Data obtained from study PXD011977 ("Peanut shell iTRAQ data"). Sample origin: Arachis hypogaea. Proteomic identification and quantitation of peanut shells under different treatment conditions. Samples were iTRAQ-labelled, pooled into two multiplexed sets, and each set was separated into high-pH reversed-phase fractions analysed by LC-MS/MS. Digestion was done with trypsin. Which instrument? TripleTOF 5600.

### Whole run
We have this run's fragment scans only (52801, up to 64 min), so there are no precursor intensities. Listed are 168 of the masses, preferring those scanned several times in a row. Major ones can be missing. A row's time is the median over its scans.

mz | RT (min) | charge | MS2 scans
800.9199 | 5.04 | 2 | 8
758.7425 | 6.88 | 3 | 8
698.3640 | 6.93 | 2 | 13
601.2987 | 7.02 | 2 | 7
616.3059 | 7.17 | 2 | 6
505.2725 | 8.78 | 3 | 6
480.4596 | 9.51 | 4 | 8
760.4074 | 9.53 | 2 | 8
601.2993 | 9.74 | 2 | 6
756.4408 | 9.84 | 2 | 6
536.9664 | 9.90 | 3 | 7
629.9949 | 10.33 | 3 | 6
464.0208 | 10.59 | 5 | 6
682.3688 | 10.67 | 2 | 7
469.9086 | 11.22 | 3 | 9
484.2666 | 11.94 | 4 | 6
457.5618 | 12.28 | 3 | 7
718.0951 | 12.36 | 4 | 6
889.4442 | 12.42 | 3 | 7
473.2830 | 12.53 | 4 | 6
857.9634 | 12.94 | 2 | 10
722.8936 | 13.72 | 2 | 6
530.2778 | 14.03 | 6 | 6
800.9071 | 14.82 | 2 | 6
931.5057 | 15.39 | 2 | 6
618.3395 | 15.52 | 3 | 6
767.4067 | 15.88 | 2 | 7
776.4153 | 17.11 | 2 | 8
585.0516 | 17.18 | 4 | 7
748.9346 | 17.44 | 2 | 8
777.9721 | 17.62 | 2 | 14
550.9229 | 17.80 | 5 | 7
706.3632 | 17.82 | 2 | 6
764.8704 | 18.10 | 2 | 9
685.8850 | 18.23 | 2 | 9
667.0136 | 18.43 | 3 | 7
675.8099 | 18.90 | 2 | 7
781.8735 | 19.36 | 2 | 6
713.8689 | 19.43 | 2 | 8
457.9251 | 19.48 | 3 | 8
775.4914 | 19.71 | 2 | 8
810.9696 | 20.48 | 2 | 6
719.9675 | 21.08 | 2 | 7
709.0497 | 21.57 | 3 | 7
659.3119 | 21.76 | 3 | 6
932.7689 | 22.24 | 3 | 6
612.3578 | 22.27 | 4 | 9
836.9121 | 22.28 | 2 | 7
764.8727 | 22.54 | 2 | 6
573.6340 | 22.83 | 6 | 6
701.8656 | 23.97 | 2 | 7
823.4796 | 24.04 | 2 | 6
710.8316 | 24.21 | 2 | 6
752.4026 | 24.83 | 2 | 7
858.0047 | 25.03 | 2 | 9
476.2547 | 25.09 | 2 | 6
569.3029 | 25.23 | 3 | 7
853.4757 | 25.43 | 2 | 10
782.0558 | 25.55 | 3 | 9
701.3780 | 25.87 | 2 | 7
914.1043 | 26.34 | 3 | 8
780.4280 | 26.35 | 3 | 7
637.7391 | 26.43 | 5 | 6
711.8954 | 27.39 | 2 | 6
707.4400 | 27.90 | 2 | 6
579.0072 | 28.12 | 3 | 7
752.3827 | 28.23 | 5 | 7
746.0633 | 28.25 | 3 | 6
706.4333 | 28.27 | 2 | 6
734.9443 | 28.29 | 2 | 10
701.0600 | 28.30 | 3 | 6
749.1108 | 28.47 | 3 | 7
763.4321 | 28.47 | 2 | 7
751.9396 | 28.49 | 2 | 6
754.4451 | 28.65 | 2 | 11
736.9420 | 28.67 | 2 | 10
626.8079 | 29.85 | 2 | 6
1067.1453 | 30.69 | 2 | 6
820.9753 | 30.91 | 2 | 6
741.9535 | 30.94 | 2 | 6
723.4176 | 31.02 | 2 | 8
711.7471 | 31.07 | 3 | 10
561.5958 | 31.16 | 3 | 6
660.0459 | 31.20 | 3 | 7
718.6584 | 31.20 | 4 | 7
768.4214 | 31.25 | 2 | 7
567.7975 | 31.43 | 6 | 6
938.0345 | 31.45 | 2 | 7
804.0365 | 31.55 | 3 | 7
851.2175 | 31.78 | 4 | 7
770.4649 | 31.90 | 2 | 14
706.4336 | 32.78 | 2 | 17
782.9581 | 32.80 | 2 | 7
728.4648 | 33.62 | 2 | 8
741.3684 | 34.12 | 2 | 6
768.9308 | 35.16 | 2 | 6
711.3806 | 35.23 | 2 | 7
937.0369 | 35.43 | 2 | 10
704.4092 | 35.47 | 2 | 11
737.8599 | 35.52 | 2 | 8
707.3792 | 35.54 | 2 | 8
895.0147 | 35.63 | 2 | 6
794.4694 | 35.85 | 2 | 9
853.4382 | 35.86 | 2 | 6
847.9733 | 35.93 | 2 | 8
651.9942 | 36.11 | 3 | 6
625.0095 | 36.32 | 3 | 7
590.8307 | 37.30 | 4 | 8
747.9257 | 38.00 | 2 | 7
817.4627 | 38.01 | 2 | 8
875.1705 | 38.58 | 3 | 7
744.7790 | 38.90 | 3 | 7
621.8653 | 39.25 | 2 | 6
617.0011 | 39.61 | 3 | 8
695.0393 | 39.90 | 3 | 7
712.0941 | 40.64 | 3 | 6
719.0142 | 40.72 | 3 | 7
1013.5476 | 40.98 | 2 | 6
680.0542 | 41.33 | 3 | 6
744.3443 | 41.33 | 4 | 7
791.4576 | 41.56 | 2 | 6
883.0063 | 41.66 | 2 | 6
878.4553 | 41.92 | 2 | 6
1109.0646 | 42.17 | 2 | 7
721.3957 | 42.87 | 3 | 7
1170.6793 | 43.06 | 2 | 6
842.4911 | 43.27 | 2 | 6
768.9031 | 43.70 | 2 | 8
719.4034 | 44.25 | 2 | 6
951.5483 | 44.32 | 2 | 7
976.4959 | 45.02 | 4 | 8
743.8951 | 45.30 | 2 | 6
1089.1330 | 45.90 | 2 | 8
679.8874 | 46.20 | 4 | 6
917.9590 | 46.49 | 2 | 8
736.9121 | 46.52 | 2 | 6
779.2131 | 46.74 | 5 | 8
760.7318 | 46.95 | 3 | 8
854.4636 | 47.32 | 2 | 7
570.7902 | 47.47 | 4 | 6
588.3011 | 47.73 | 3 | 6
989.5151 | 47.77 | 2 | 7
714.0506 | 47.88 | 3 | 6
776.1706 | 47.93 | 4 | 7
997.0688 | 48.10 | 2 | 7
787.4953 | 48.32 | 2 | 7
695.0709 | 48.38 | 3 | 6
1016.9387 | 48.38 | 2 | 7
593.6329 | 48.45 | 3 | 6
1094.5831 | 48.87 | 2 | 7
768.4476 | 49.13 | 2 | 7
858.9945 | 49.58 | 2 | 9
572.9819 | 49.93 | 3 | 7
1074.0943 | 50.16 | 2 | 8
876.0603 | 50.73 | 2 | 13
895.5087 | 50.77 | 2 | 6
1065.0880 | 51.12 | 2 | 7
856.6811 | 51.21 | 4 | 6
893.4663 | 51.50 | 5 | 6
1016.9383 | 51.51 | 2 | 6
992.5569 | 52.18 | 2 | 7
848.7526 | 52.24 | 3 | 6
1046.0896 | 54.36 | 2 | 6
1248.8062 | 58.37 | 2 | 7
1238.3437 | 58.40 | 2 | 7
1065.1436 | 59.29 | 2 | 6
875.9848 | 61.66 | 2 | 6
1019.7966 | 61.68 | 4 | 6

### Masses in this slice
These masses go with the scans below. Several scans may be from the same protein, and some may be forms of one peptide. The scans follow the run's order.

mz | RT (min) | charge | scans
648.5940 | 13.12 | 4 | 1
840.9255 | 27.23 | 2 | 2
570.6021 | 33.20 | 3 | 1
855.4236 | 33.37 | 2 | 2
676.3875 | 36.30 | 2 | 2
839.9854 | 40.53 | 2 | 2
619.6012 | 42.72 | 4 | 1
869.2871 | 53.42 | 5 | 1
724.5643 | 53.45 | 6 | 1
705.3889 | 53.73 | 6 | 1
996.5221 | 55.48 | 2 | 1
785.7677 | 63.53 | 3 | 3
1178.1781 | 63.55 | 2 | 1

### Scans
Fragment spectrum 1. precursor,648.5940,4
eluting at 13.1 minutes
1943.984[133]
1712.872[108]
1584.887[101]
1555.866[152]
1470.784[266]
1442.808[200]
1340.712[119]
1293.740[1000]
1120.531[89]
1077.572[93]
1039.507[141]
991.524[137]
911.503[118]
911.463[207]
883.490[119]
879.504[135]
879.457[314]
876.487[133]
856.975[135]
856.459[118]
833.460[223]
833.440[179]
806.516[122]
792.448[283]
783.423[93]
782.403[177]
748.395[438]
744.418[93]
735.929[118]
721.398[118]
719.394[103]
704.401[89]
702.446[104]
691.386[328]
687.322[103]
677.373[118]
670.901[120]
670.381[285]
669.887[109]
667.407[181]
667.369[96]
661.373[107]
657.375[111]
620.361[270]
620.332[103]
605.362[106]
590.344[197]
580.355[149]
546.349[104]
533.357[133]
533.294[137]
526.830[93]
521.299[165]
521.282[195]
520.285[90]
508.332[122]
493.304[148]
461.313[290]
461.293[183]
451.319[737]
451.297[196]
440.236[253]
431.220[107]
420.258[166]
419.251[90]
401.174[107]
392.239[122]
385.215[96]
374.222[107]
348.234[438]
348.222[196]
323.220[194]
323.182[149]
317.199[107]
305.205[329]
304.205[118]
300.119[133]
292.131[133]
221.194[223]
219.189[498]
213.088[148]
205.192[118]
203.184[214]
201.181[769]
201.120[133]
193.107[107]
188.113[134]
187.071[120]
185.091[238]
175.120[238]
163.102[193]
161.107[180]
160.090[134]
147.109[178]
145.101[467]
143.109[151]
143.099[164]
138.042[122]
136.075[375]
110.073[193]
Identified fragments: y1+ (451.319), y2+ (580.355), y4+ (782.403), y5+ (879.457), y5++ (440.236), b1+ (392.239), b4++ (526.830), b7++ (670.381), b8+ (1470.784), b9++ (792.448), b10++ (856.975), b2-H2O+ (806.516), b7-H2O++ (661.373), b9-H2O++ (783.423), a8+ (1442.808)
Plausible peptides:
  [iTRAQ8plex]-SK[iTRAQ8plex]VEETGMLEPDSEK[iTRAQ8plex] (fairly high)
Protein: HECT-type E3 ubiquitin transferase (Ahy_B03g062033, A0A444ZT46)

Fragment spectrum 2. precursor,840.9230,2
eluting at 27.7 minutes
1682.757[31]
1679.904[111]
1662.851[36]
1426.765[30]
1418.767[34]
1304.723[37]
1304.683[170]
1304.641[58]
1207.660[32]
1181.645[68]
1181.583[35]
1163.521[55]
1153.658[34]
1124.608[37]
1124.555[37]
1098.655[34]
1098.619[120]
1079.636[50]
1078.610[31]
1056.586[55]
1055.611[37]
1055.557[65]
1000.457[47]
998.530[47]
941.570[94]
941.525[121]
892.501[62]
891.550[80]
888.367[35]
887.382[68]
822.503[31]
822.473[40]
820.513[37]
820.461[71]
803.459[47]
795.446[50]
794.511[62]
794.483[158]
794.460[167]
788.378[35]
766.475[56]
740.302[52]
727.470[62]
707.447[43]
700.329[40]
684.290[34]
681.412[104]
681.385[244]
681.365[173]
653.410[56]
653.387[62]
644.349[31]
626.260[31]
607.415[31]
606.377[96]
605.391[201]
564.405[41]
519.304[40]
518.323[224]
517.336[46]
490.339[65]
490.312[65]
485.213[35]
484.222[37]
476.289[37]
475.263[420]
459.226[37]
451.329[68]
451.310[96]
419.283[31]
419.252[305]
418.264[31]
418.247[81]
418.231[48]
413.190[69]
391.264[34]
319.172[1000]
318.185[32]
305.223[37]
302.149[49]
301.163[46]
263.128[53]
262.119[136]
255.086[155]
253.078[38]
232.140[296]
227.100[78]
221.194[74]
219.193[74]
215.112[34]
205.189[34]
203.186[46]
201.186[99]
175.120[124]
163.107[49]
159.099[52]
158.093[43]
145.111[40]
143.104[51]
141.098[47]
Identified fragments: y1+ (175.120), y2+ (232.140), y3+ (319.172), y4+ (418.247), y5+ (475.263), y6+ (626.260), y8+ (740.302), y9+ (887.382), y10+ (1000.457), y11+ (1163.521), b1+ (419.252), b2+ (518.323), b3+ (681.385), b4+ (794.483), b5+ (941.525), y1-NH3+ (158.093), y2-NH3+ (215.112), y3-H2O+ (301.163), y3-NH3+ (302.149), a1+ (391.264), a2+ (490.339), a3+ (653.387), a4+ (766.475), internal FGG (262.119), internal IFG (318.185)
Plausible peptides:
  [iTRAQ8plex]-NVYIFGGC[Trioxidation]GVSGR (fairly high)
Protein: Nitrile-specifier protein (Ahy_B04g068970, A0A444ZBG5)

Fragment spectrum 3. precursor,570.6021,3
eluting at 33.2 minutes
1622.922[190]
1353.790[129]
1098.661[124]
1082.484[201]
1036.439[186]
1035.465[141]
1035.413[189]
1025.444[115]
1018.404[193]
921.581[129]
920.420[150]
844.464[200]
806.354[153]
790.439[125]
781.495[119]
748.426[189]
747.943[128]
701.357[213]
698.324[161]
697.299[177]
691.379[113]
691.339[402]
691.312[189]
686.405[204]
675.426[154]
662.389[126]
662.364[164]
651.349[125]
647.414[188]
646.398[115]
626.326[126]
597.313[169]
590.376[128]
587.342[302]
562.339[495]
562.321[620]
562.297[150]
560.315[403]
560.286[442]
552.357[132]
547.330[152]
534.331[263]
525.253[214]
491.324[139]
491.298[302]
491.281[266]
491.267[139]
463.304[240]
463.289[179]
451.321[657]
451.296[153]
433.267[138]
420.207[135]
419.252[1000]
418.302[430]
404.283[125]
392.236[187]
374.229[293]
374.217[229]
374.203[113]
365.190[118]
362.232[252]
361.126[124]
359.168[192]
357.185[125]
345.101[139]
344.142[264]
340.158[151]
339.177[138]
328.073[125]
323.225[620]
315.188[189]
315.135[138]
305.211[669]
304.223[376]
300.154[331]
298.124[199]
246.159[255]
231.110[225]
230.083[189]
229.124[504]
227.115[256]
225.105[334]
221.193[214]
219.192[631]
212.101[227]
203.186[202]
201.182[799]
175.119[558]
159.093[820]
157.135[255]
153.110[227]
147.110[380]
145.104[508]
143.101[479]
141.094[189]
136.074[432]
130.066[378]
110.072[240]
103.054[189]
Identified fragments: y1+ (175.119), y2+ (246.159), y3+ (374.217), y4+ (560.286), y5+ (691.339), y6+ (806.354), y7+ (920.420), y8+ (1035.413), b1+ (491.298), b2+ (562.321), b3+ (675.426), b4+ (790.439), y3-NH3+ (357.185), y8-NH3+ (1018.404), a1+ (463.304), a2+ (534.331), a3+ (647.414), internal AID (300.154), imm W (159.093), cleaved tag (305.211)
Plausible peptides:
  [iTRAQ8plex]-WAIDNDMWQAR (high)
Protein: Peptidase S9 prolyl oligopeptidase catalytic domain-containing protein (Ahy_A10g048149, A0A445B4E2)

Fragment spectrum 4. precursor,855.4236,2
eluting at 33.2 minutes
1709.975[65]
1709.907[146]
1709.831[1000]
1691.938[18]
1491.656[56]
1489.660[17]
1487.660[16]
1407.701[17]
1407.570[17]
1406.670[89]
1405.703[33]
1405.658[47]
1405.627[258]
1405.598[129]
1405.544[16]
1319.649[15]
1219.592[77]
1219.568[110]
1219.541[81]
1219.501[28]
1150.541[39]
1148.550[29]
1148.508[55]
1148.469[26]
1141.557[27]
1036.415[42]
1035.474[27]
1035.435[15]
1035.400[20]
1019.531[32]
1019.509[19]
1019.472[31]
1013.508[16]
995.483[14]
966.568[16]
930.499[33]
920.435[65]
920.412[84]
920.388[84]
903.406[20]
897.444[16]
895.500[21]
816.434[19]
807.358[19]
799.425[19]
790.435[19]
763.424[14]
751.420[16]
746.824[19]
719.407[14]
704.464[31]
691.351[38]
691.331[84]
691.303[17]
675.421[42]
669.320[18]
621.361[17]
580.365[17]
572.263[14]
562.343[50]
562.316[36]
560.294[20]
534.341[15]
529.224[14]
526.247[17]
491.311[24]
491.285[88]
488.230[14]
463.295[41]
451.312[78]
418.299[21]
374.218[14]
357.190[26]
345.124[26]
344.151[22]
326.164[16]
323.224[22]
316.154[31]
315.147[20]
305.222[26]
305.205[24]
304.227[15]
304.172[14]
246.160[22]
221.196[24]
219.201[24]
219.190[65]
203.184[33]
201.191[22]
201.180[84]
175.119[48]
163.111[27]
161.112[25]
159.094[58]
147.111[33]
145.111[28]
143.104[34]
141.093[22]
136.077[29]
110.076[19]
Same neutral mass as scan 3, at another charge and at about the same time. Recurring here: scan 3's b4+, y1+, y2+, y3+, y4+, y5+, y7+ and y8+.
Identified fragments: y1+ (175.119), y2+ (246.160), y3+ (374.218), y4+ (560.294), y5+ (691.331), y7+ (920.412), y8+ (1035.435), y9+ (1148.508), y10+ (1219.541), b1+ (491.285), b3+ (675.421), b4+ (790.435), b6+ (1019.509), b7+ (1150.541), y3-NH3+ (357.190), a1+ (463.295), a2+ (534.341), p+ (1709.831), imm W (159.094)
Plausible peptides:
  [iTRAQ8plex]-WAIDNDMWQAR (high)
Protein: Peptidase S9 prolyl oligopeptidase catalytic domain-containing protein (Ahy_A10g048149, A0A445B4E2)

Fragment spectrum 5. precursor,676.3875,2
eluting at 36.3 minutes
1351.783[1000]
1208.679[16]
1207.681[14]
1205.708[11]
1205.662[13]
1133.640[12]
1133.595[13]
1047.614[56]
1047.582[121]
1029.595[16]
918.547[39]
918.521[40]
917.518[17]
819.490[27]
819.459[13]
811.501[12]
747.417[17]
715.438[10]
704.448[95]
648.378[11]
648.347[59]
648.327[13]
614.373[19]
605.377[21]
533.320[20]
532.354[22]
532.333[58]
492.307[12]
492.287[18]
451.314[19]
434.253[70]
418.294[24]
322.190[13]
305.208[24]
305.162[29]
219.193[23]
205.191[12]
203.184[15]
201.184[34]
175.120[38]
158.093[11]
Identified fragments: y1+ (175.120), y2+ (322.190), y4+ (492.287), y5+ (605.377), y6+ (704.448), y7+ (819.459), y8+ (918.547), b1+ (434.253), b2+ (533.320), b3+ (648.347), b4+ (747.417), b6+ (917.518), y1-NH3+ (158.093), y2-NH3+ (305.162), p+ (1351.783)
Plausible peptides:
  [iTRAQ8plex]-EVDVIGIFR (high)
Protein: Enoyl reductase (ER) domain-containing protein (Ahy_A05g022071, A0A445CZL0)

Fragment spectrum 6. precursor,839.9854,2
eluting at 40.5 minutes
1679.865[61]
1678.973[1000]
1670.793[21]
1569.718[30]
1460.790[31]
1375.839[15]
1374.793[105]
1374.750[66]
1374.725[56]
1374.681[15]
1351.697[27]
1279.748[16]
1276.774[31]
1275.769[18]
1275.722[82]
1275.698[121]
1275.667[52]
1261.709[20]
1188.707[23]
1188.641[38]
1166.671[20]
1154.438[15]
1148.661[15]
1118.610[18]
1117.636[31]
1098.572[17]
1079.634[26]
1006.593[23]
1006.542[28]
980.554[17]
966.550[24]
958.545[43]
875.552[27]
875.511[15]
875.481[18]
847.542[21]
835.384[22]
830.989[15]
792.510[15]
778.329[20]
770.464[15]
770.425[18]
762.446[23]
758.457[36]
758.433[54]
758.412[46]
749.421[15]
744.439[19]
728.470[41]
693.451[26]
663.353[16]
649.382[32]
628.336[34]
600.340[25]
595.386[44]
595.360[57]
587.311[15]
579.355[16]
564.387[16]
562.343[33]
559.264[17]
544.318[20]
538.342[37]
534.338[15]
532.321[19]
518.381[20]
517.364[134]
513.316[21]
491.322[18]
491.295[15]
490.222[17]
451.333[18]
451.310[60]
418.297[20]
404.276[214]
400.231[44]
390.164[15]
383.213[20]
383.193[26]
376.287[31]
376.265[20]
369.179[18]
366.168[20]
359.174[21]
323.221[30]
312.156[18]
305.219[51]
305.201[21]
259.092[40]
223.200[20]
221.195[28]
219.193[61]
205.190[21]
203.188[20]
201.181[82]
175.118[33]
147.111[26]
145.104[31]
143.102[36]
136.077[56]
Identified fragments: y1+ (175.118), y3+ (400.231), y4+ (513.316), y5+ (600.340), y7+ (770.464), y10+ (1117.636), y12+ (1275.698), b1+ (404.276), b2+ (491.322), b3+ (562.343), b4+ (649.382), b7+ (966.550), b8+ (1079.634), b9+ (1166.671), b10+ (1279.748), b9-H2O+ (1148.661), a1+ (376.287), p-H2O++ (830.989), p+ (1678.973)
Plausible peptides:
  [iTRAQ8plex]-VSASLFGLSLPQR (high)
Protein: EF-hand domain-containing protein (Ahy_A06g027524, A0A445CP21)

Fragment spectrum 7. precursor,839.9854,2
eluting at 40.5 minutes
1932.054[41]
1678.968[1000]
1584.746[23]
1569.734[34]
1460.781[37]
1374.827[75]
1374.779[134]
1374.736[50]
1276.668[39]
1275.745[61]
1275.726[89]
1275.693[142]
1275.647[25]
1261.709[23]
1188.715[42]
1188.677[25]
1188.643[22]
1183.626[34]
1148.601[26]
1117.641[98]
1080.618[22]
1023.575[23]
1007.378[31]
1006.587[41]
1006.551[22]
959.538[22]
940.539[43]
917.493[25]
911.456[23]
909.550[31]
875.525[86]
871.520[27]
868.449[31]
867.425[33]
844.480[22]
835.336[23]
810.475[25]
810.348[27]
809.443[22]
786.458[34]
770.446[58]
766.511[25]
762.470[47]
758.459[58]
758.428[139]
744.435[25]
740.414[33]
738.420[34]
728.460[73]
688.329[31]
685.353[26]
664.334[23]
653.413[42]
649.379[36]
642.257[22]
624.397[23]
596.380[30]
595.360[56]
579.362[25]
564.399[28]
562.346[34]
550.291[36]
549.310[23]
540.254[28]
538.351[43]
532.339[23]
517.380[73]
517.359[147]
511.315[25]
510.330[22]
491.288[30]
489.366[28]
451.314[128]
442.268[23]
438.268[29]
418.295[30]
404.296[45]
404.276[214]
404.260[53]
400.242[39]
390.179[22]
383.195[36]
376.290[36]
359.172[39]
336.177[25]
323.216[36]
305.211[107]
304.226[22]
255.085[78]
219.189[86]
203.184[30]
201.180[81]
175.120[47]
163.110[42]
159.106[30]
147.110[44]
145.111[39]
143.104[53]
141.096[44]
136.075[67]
Same precursor as scan 6 and at about the same time. The peaks in common include that scan's b1+, b3+, b4+, y1+, y7+, y10+ and y12+.
Identified fragments: y1+ (175.120), y7+ (770.446), y10+ (1117.641), y11+ (1188.677), y12+ (1275.693), b1+ (404.276), b3+ (562.346), b4+ (649.379), b5+ (762.470), b6+ (909.550), a1+ (376.290), p+ (1678.968), cleaved tag (305.211)
Plausible peptides:
  [iTRAQ8plex]-VSASLFGLSLPQR (fairly high)
Protein: EF-hand domain-containing protein (Ahy_A06g027524, A0A445CP21)

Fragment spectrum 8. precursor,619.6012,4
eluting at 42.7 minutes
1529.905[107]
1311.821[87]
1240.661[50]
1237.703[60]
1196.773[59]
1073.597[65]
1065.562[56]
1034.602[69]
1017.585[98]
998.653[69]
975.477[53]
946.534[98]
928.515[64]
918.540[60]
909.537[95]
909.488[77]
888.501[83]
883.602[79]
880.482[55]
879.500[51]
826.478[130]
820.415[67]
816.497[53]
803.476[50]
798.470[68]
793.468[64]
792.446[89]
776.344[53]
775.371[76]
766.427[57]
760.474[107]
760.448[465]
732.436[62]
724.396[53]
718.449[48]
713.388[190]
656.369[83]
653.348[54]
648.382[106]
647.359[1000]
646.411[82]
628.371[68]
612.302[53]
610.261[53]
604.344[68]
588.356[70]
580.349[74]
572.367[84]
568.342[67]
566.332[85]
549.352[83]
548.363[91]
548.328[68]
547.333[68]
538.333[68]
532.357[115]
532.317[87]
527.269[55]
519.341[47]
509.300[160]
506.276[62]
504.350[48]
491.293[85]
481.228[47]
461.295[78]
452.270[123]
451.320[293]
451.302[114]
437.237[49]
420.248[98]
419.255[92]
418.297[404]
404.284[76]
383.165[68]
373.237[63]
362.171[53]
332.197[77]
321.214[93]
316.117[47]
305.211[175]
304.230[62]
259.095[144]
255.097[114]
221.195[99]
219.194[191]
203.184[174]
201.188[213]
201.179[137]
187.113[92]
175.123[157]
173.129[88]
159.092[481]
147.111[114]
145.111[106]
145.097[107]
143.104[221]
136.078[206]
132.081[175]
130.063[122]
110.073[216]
Identified fragments: y1+ (451.320), y2+ (883.602), y3+ (998.653), y4++ (549.352), y5+ (1196.773), y6+ (1311.821), y8+ (1529.905), b1+ (418.297), b3+ (647.359), b4+ (760.448), b5+ (946.534), b6+ (1017.585), b5-H2O+ (928.515), a2+ (504.350), internal FDV (362.171), imm W (159.092), cleaved tag (305.211)
Plausible peptides:
  [iTRAQ8plex]-LNDLWAFDVVDK[iTRAQ8plex]K[iTRAQ8plex] (high)
Protein: Nitrile-specifier protein (Ahy_B04g068970, A0A444ZBG5)

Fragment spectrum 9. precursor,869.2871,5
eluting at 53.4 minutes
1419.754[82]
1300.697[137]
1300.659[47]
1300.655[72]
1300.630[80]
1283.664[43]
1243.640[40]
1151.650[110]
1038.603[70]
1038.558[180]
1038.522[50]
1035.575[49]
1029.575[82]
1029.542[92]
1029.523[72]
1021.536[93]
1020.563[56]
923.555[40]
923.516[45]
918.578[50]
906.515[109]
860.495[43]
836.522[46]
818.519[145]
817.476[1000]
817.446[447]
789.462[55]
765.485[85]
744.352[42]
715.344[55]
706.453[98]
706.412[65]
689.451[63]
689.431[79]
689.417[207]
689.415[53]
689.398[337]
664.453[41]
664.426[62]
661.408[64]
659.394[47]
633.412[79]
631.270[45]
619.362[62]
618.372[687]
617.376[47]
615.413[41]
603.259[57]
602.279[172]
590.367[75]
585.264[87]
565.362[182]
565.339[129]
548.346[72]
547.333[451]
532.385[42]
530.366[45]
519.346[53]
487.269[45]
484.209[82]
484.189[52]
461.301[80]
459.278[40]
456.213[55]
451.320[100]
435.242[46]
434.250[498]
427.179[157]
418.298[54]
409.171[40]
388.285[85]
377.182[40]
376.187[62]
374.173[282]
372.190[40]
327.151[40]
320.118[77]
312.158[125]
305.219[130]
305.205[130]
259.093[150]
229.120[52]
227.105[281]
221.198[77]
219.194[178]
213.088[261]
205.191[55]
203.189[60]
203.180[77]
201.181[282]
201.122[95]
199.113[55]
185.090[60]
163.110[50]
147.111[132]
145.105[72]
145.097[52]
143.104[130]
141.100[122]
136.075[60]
Identified fragments: y2+ (565.362), y3+ (664.426), y4+ (765.485), y5+ (836.522), y6+ (923.555), y7+ (1038.558), y8+ (1151.650), b1+ (434.250), b2+ (547.333), b3+ (618.372), b4+ (689.415), b5+ (817.476), b7+ (1029.542), b9+ (1243.640), b10+ (1300.659), y5-H2O+ (818.519), y6-NH3+ (906.515), y7-H2O+ (1020.563), y7-NH3+ (1021.536), b10-NH3+ (1283.664), a2+ (519.346), a3+ (590.367), internal FID (376.187), internal PDVD (427.179), internal PEFID (602.279), internal PDVDGF (631.270), internal K[iTRAQ8plex]PE (659.394)
Plausible peptides:
  [iTRAQ8plex]-ELAAQPDVDGFLVGGASLK[iTRAQ8plex]PEFIDIIN[Deamidated]SATVK[iTRAQ8plex]N (fairly high)
Protein: Triosephosphate isomerase (Ahy_B08g094191, A0A444Y8D3)

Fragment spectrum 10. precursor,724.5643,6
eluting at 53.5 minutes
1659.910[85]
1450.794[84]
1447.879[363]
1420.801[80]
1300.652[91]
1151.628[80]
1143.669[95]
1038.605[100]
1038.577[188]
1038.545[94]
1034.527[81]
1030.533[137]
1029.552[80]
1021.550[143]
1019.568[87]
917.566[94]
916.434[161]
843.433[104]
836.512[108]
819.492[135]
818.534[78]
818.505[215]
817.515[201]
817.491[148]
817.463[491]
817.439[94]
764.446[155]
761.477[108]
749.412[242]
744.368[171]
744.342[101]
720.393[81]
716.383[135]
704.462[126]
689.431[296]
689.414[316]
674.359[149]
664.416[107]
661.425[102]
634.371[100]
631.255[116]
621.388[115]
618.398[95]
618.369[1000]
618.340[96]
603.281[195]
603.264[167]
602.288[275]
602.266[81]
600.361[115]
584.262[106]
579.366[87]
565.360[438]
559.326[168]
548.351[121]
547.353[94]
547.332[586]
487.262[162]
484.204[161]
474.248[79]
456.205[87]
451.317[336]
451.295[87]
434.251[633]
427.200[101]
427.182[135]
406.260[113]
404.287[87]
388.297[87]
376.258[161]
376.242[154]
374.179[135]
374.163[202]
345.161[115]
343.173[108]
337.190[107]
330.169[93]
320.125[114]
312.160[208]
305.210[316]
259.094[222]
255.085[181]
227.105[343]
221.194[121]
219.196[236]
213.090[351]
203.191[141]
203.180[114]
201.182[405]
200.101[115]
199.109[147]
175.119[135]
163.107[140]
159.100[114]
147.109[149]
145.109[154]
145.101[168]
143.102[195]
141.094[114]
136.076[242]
Same neutral mass as scan 9, in a different charge state and at about the same time. Shared peaks include scan 9's b5+, b7+, b10+, y2+, y3+, y5+, y7+ and y8+.
Identified fragments: y2+ (565.360), y3+ (664.416), y5+ (836.512), y7+ (1038.577), y8+ (1151.628), b1+ (434.251), b2+ (547.332), b3+ (618.369), b4+ (689.414), b5+ (817.463), b7+ (1029.552), b10+ (1300.652), b13+ (1659.910), y5-H2O+ (818.505), y5-NH3+ (819.492), y7-NH3+ (1021.550), b3-H2O+ (600.361), a1+ (406.260), internal PDVD (427.182), internal PDVDG (484.204), internal ASLK[iTRAQ8plex] (704.462), cleaved tag (305.210)
Plausible peptides:
  [iTRAQ8plex]-ELAAQPDVDGFLVGGASLK[iTRAQ8plex]PEFIDIIN[Deamidated]SATVK[iTRAQ8plex]N (medium)
  [iTRAQ8plex]-ELAAQPDVDGFLVGGASLK[iTRAQ8plex]PEFIDIINSATVK[iTRAQ8plex]N picked at isotope +1 (very low)
A deamidated peptide is hard to tell from a heavier isotope of the unmodified one.
Protein: Triosephosphate isomerase (Ahy_B08g094191, A0A444Y8D3)

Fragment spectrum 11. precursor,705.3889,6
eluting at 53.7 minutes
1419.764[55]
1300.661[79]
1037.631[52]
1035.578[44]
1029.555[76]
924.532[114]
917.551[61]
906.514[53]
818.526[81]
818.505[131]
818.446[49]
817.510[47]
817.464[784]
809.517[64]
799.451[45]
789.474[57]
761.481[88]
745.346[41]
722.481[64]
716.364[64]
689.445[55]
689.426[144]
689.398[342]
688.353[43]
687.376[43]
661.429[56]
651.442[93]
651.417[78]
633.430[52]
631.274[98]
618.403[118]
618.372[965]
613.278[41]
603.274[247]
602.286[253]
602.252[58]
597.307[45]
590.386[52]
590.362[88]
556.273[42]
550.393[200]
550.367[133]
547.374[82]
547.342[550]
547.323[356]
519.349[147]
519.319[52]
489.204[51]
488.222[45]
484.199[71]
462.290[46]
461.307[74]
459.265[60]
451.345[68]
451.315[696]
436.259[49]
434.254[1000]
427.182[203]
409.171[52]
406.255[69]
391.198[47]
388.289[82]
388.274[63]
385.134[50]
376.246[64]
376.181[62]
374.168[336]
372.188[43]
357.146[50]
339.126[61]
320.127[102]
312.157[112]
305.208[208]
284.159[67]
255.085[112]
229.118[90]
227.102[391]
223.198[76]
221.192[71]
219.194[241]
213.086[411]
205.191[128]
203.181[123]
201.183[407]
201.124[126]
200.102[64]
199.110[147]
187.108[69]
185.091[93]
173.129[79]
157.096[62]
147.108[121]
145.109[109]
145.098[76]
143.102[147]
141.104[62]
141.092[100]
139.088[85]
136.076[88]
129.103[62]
Against scan 9, this peptide measures about 115.11 Da lighter. The peaks in common include scan 9's b1+, b2+, b3+, b4+, b5+, b7+ and b10+.
Identified fragments: y1+ (451.315), y2+ (550.393), y3+ (651.442), y4+ (722.481), y5+ (809.517), b1+ (434.254), b2+ (547.342), b3+ (618.372), b4+ (689.426), b5+ (817.464), b7+ (1029.555), b10+ (1300.661), y3-H2O+ (633.430), y6-NH3+ (906.514), b5-H2O+ (799.451), a1+ (406.255), a2+ (519.349), a3+ (590.386), internal PDV (312.157), internal DGF (320.127), internal NSAT (374.168), internal PDVD (427.182), internal PEFID (602.286), internal PDVDGF (631.274)
Plausible peptides:
  [iTRAQ8plex]-ELAAQPDVDGFLVGGASLK[iTRAQ8plex]PEFIDIINSATVK[iTRAQ8plex] (fairly high)
Protein: Triosephosphate isomerase (Ahy_B08g094191, A0A444Y8D3)

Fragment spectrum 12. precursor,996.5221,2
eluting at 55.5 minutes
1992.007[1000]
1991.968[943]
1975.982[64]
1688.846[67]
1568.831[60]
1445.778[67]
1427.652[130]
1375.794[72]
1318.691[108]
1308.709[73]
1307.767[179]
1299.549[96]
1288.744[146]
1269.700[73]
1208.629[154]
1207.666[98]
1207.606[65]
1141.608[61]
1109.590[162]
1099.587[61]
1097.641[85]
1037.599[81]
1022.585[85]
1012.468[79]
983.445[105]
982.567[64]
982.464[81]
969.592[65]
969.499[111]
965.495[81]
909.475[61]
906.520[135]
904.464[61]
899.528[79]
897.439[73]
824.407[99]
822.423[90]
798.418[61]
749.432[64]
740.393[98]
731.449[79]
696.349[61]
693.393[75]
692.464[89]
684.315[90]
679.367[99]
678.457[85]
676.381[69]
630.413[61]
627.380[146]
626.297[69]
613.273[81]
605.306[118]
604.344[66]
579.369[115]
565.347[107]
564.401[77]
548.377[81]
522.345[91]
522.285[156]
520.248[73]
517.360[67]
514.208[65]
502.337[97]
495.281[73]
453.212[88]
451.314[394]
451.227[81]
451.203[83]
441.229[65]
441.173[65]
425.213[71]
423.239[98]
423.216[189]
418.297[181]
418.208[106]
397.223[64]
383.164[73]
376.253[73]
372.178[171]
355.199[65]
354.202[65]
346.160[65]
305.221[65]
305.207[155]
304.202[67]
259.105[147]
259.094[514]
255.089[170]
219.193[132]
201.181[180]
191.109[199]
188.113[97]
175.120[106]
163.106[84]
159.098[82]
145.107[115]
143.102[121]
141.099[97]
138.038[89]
Identified fragments: y1+ (175.120), y3+ (418.208), y11+ (1427.652), b6+ (1022.585), b9+ (1445.778), b11+ (1688.846), p+ (1992.007)
Plausible peptides:
  [iTRAQ8plex]-FLQSLEFFEENER (fairly high)
Protein: W2 domain-containing protein (Ahy_A09g043915, A0A445BJG7)

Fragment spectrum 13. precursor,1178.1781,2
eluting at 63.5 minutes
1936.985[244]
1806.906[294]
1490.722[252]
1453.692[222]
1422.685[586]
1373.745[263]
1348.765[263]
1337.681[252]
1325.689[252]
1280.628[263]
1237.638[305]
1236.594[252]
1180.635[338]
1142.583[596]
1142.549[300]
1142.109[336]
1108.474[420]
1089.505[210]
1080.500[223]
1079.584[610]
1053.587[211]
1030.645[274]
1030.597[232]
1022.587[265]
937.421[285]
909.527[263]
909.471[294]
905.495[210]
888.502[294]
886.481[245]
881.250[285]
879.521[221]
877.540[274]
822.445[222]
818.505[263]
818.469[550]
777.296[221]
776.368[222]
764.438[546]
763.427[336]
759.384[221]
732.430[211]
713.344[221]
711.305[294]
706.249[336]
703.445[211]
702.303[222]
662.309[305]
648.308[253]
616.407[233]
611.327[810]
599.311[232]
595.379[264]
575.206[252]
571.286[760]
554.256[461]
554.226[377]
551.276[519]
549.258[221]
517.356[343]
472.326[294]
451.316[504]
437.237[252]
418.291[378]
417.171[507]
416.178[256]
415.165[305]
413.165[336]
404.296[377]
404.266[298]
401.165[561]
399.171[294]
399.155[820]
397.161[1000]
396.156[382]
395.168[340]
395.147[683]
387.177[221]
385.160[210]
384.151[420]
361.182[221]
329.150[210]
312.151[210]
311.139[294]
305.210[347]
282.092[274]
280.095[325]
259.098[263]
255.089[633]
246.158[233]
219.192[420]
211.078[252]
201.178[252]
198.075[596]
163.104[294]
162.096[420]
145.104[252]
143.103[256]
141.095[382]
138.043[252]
Identified fragments: y1+ (451.316), y3+ (595.379), y5+ (909.527), y9+ (1325.689), b2+ (517.356), b3+ (703.445), b4+ (818.469), y4-H2O+ (763.427), y4-NH3+ (764.438), cleaved tag (305.210)
Plausible peptides:
  [iTRAQ8plex]-VLWDVLMDAVQWSGK[iTRAQ8plex] (fairly high)
Protein: W2 domain-containing protein (Ahy_A09g043915, A0A445BJG7)

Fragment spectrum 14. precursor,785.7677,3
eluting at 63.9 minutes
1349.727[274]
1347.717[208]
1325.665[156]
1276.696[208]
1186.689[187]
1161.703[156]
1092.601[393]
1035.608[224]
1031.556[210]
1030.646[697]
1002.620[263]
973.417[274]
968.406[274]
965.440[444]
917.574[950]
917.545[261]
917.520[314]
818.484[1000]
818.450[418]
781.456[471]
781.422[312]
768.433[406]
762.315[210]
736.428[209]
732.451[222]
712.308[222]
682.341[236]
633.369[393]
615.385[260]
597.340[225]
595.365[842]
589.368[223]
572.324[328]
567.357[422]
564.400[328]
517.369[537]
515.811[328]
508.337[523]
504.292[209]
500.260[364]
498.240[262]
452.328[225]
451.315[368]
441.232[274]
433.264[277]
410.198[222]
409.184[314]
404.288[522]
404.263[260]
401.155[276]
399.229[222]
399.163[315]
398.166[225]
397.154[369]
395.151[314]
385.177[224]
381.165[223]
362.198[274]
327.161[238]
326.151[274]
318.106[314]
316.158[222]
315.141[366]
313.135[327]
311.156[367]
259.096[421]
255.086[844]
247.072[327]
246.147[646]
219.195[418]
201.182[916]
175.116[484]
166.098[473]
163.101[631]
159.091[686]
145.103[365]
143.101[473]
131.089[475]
The same neutral mass as scan 13, in a different charge state and at about the same time. Recurring here: scan 13's b2+, b4+, y1+, y3+ and y9+.
Identified fragments: y1+ (451.315), y2+ (508.337), y3+ (595.365), y4+ (781.456), y9+ (1325.665), b1+ (404.288), b2+ (517.369), b4+ (818.484), b5+ (917.545), b8+ (1276.696), b9+ (1347.717), imm W (159.091)
Plausible peptides:
  [iTRAQ8plex]-VLWDVLMDAVQWSGK[iTRAQ8plex] (high)
Protein: W2 domain-containing protein (Ahy_A09g043915, A0A445BJG7)

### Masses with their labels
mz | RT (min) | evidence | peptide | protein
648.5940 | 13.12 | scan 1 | [iTRAQ8plex]-SK[iTRAQ8plex]VEETGMLEPDSEK[iTRAQ8plex] | HECT-type E3 ubiquitin transferase (A0A444ZT46)
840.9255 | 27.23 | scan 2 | [iTRAQ8plex]-NVYIFGGC[Trioxidation]GVSGR | Nitrile-specifier protein (A0A444ZBG5)
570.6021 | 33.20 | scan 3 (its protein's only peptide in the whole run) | [iTRAQ8plex]-WAIDNDMWQAR | Peptidase S9 prolyl oligopeptidase catalytic domain-containing protein (A0A445B4E2) (rests on one peptide)
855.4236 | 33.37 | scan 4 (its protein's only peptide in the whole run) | [iTRAQ8plex]-WAIDNDMWQAR | Peptidase S9 prolyl oligopeptidase catalytic domain-containing protein (A0A445B4E2) (rests on one peptide)
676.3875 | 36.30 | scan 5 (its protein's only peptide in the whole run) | [iTRAQ8plex]-EVDVIGIFR | Enoyl reductase (ER) domain-containing protein (A0A445CZL0) (rests on one peptide)
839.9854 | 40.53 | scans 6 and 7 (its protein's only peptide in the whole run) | [iTRAQ8plex]-VSASLFGLSLPQR | EF-hand domain-containing protein (A0A445CP21) (rests on one peptide)
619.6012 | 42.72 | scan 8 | [iTRAQ8plex]-LNDLWAFDVVDK[iTRAQ8plex]K[iTRAQ8plex] | Nitrile-specifier protein (A0A444ZBG5)
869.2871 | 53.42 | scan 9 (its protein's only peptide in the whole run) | [iTRAQ8plex]-ELAAQPDVDGFLVGGASLK[iTRAQ8plex]PEFIDIIN[Deamidated]SATVK[iTRAQ8plex]N | Triosephosphate isomerase (A0A444Y8D3) (rests on one peptide)
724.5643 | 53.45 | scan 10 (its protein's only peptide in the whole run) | [iTRAQ8plex]-ELAAQPDVDGFLVGGASLK[iTRAQ8plex]PEFIDIIN[Deamidated]SATVK[iTRAQ8plex]N (uncertain) | Triosephosphate isomerase (A0A444Y8D3) (rests on one peptide)
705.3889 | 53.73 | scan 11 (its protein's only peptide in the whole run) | [iTRAQ8plex]-ELAAQPDVDGFLVGGASLK[iTRAQ8plex]PEFIDIINSATVK[iTRAQ8plex] | Triosephosphate isomerase (A0A444Y8D3) (rests on one peptide)
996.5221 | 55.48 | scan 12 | [iTRAQ8plex]-FLQSLEFFEENER | W2 domain-containing protein (A0A445BJG7)
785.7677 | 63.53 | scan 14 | [iTRAQ8plex]-VLWDVLMDAVQWSGK[iTRAQ8plex] | W2 domain-containing protein (A0A445BJG7)
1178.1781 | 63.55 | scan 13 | [iTRAQ8plex]-VLWDVLMDAVQWSGK[iTRAQ8plex] | W2 domain-containing protein (A0A445BJG7)

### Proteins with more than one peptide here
- Scans 2 and 8: 2 peptides of Nitrile-specifier protein (Ahy_B04g068970, A0A444ZBG5). These scans cover residues 135-160 of its 325 residues.
- Scans 9, 10 and 11: 2 peptides of Triosephosphate isomerase (Ahy_B08g094191, A0A444Y8D3). These scans cover residues 220-252 of its 252 residues.
- Scans 12, 13 and 14: 2 peptides of W2 domain-containing protein (Ahy_A09g043915, A0A445BJG7). These scans cover residues 131-143 and 294-308 of its 411 residues.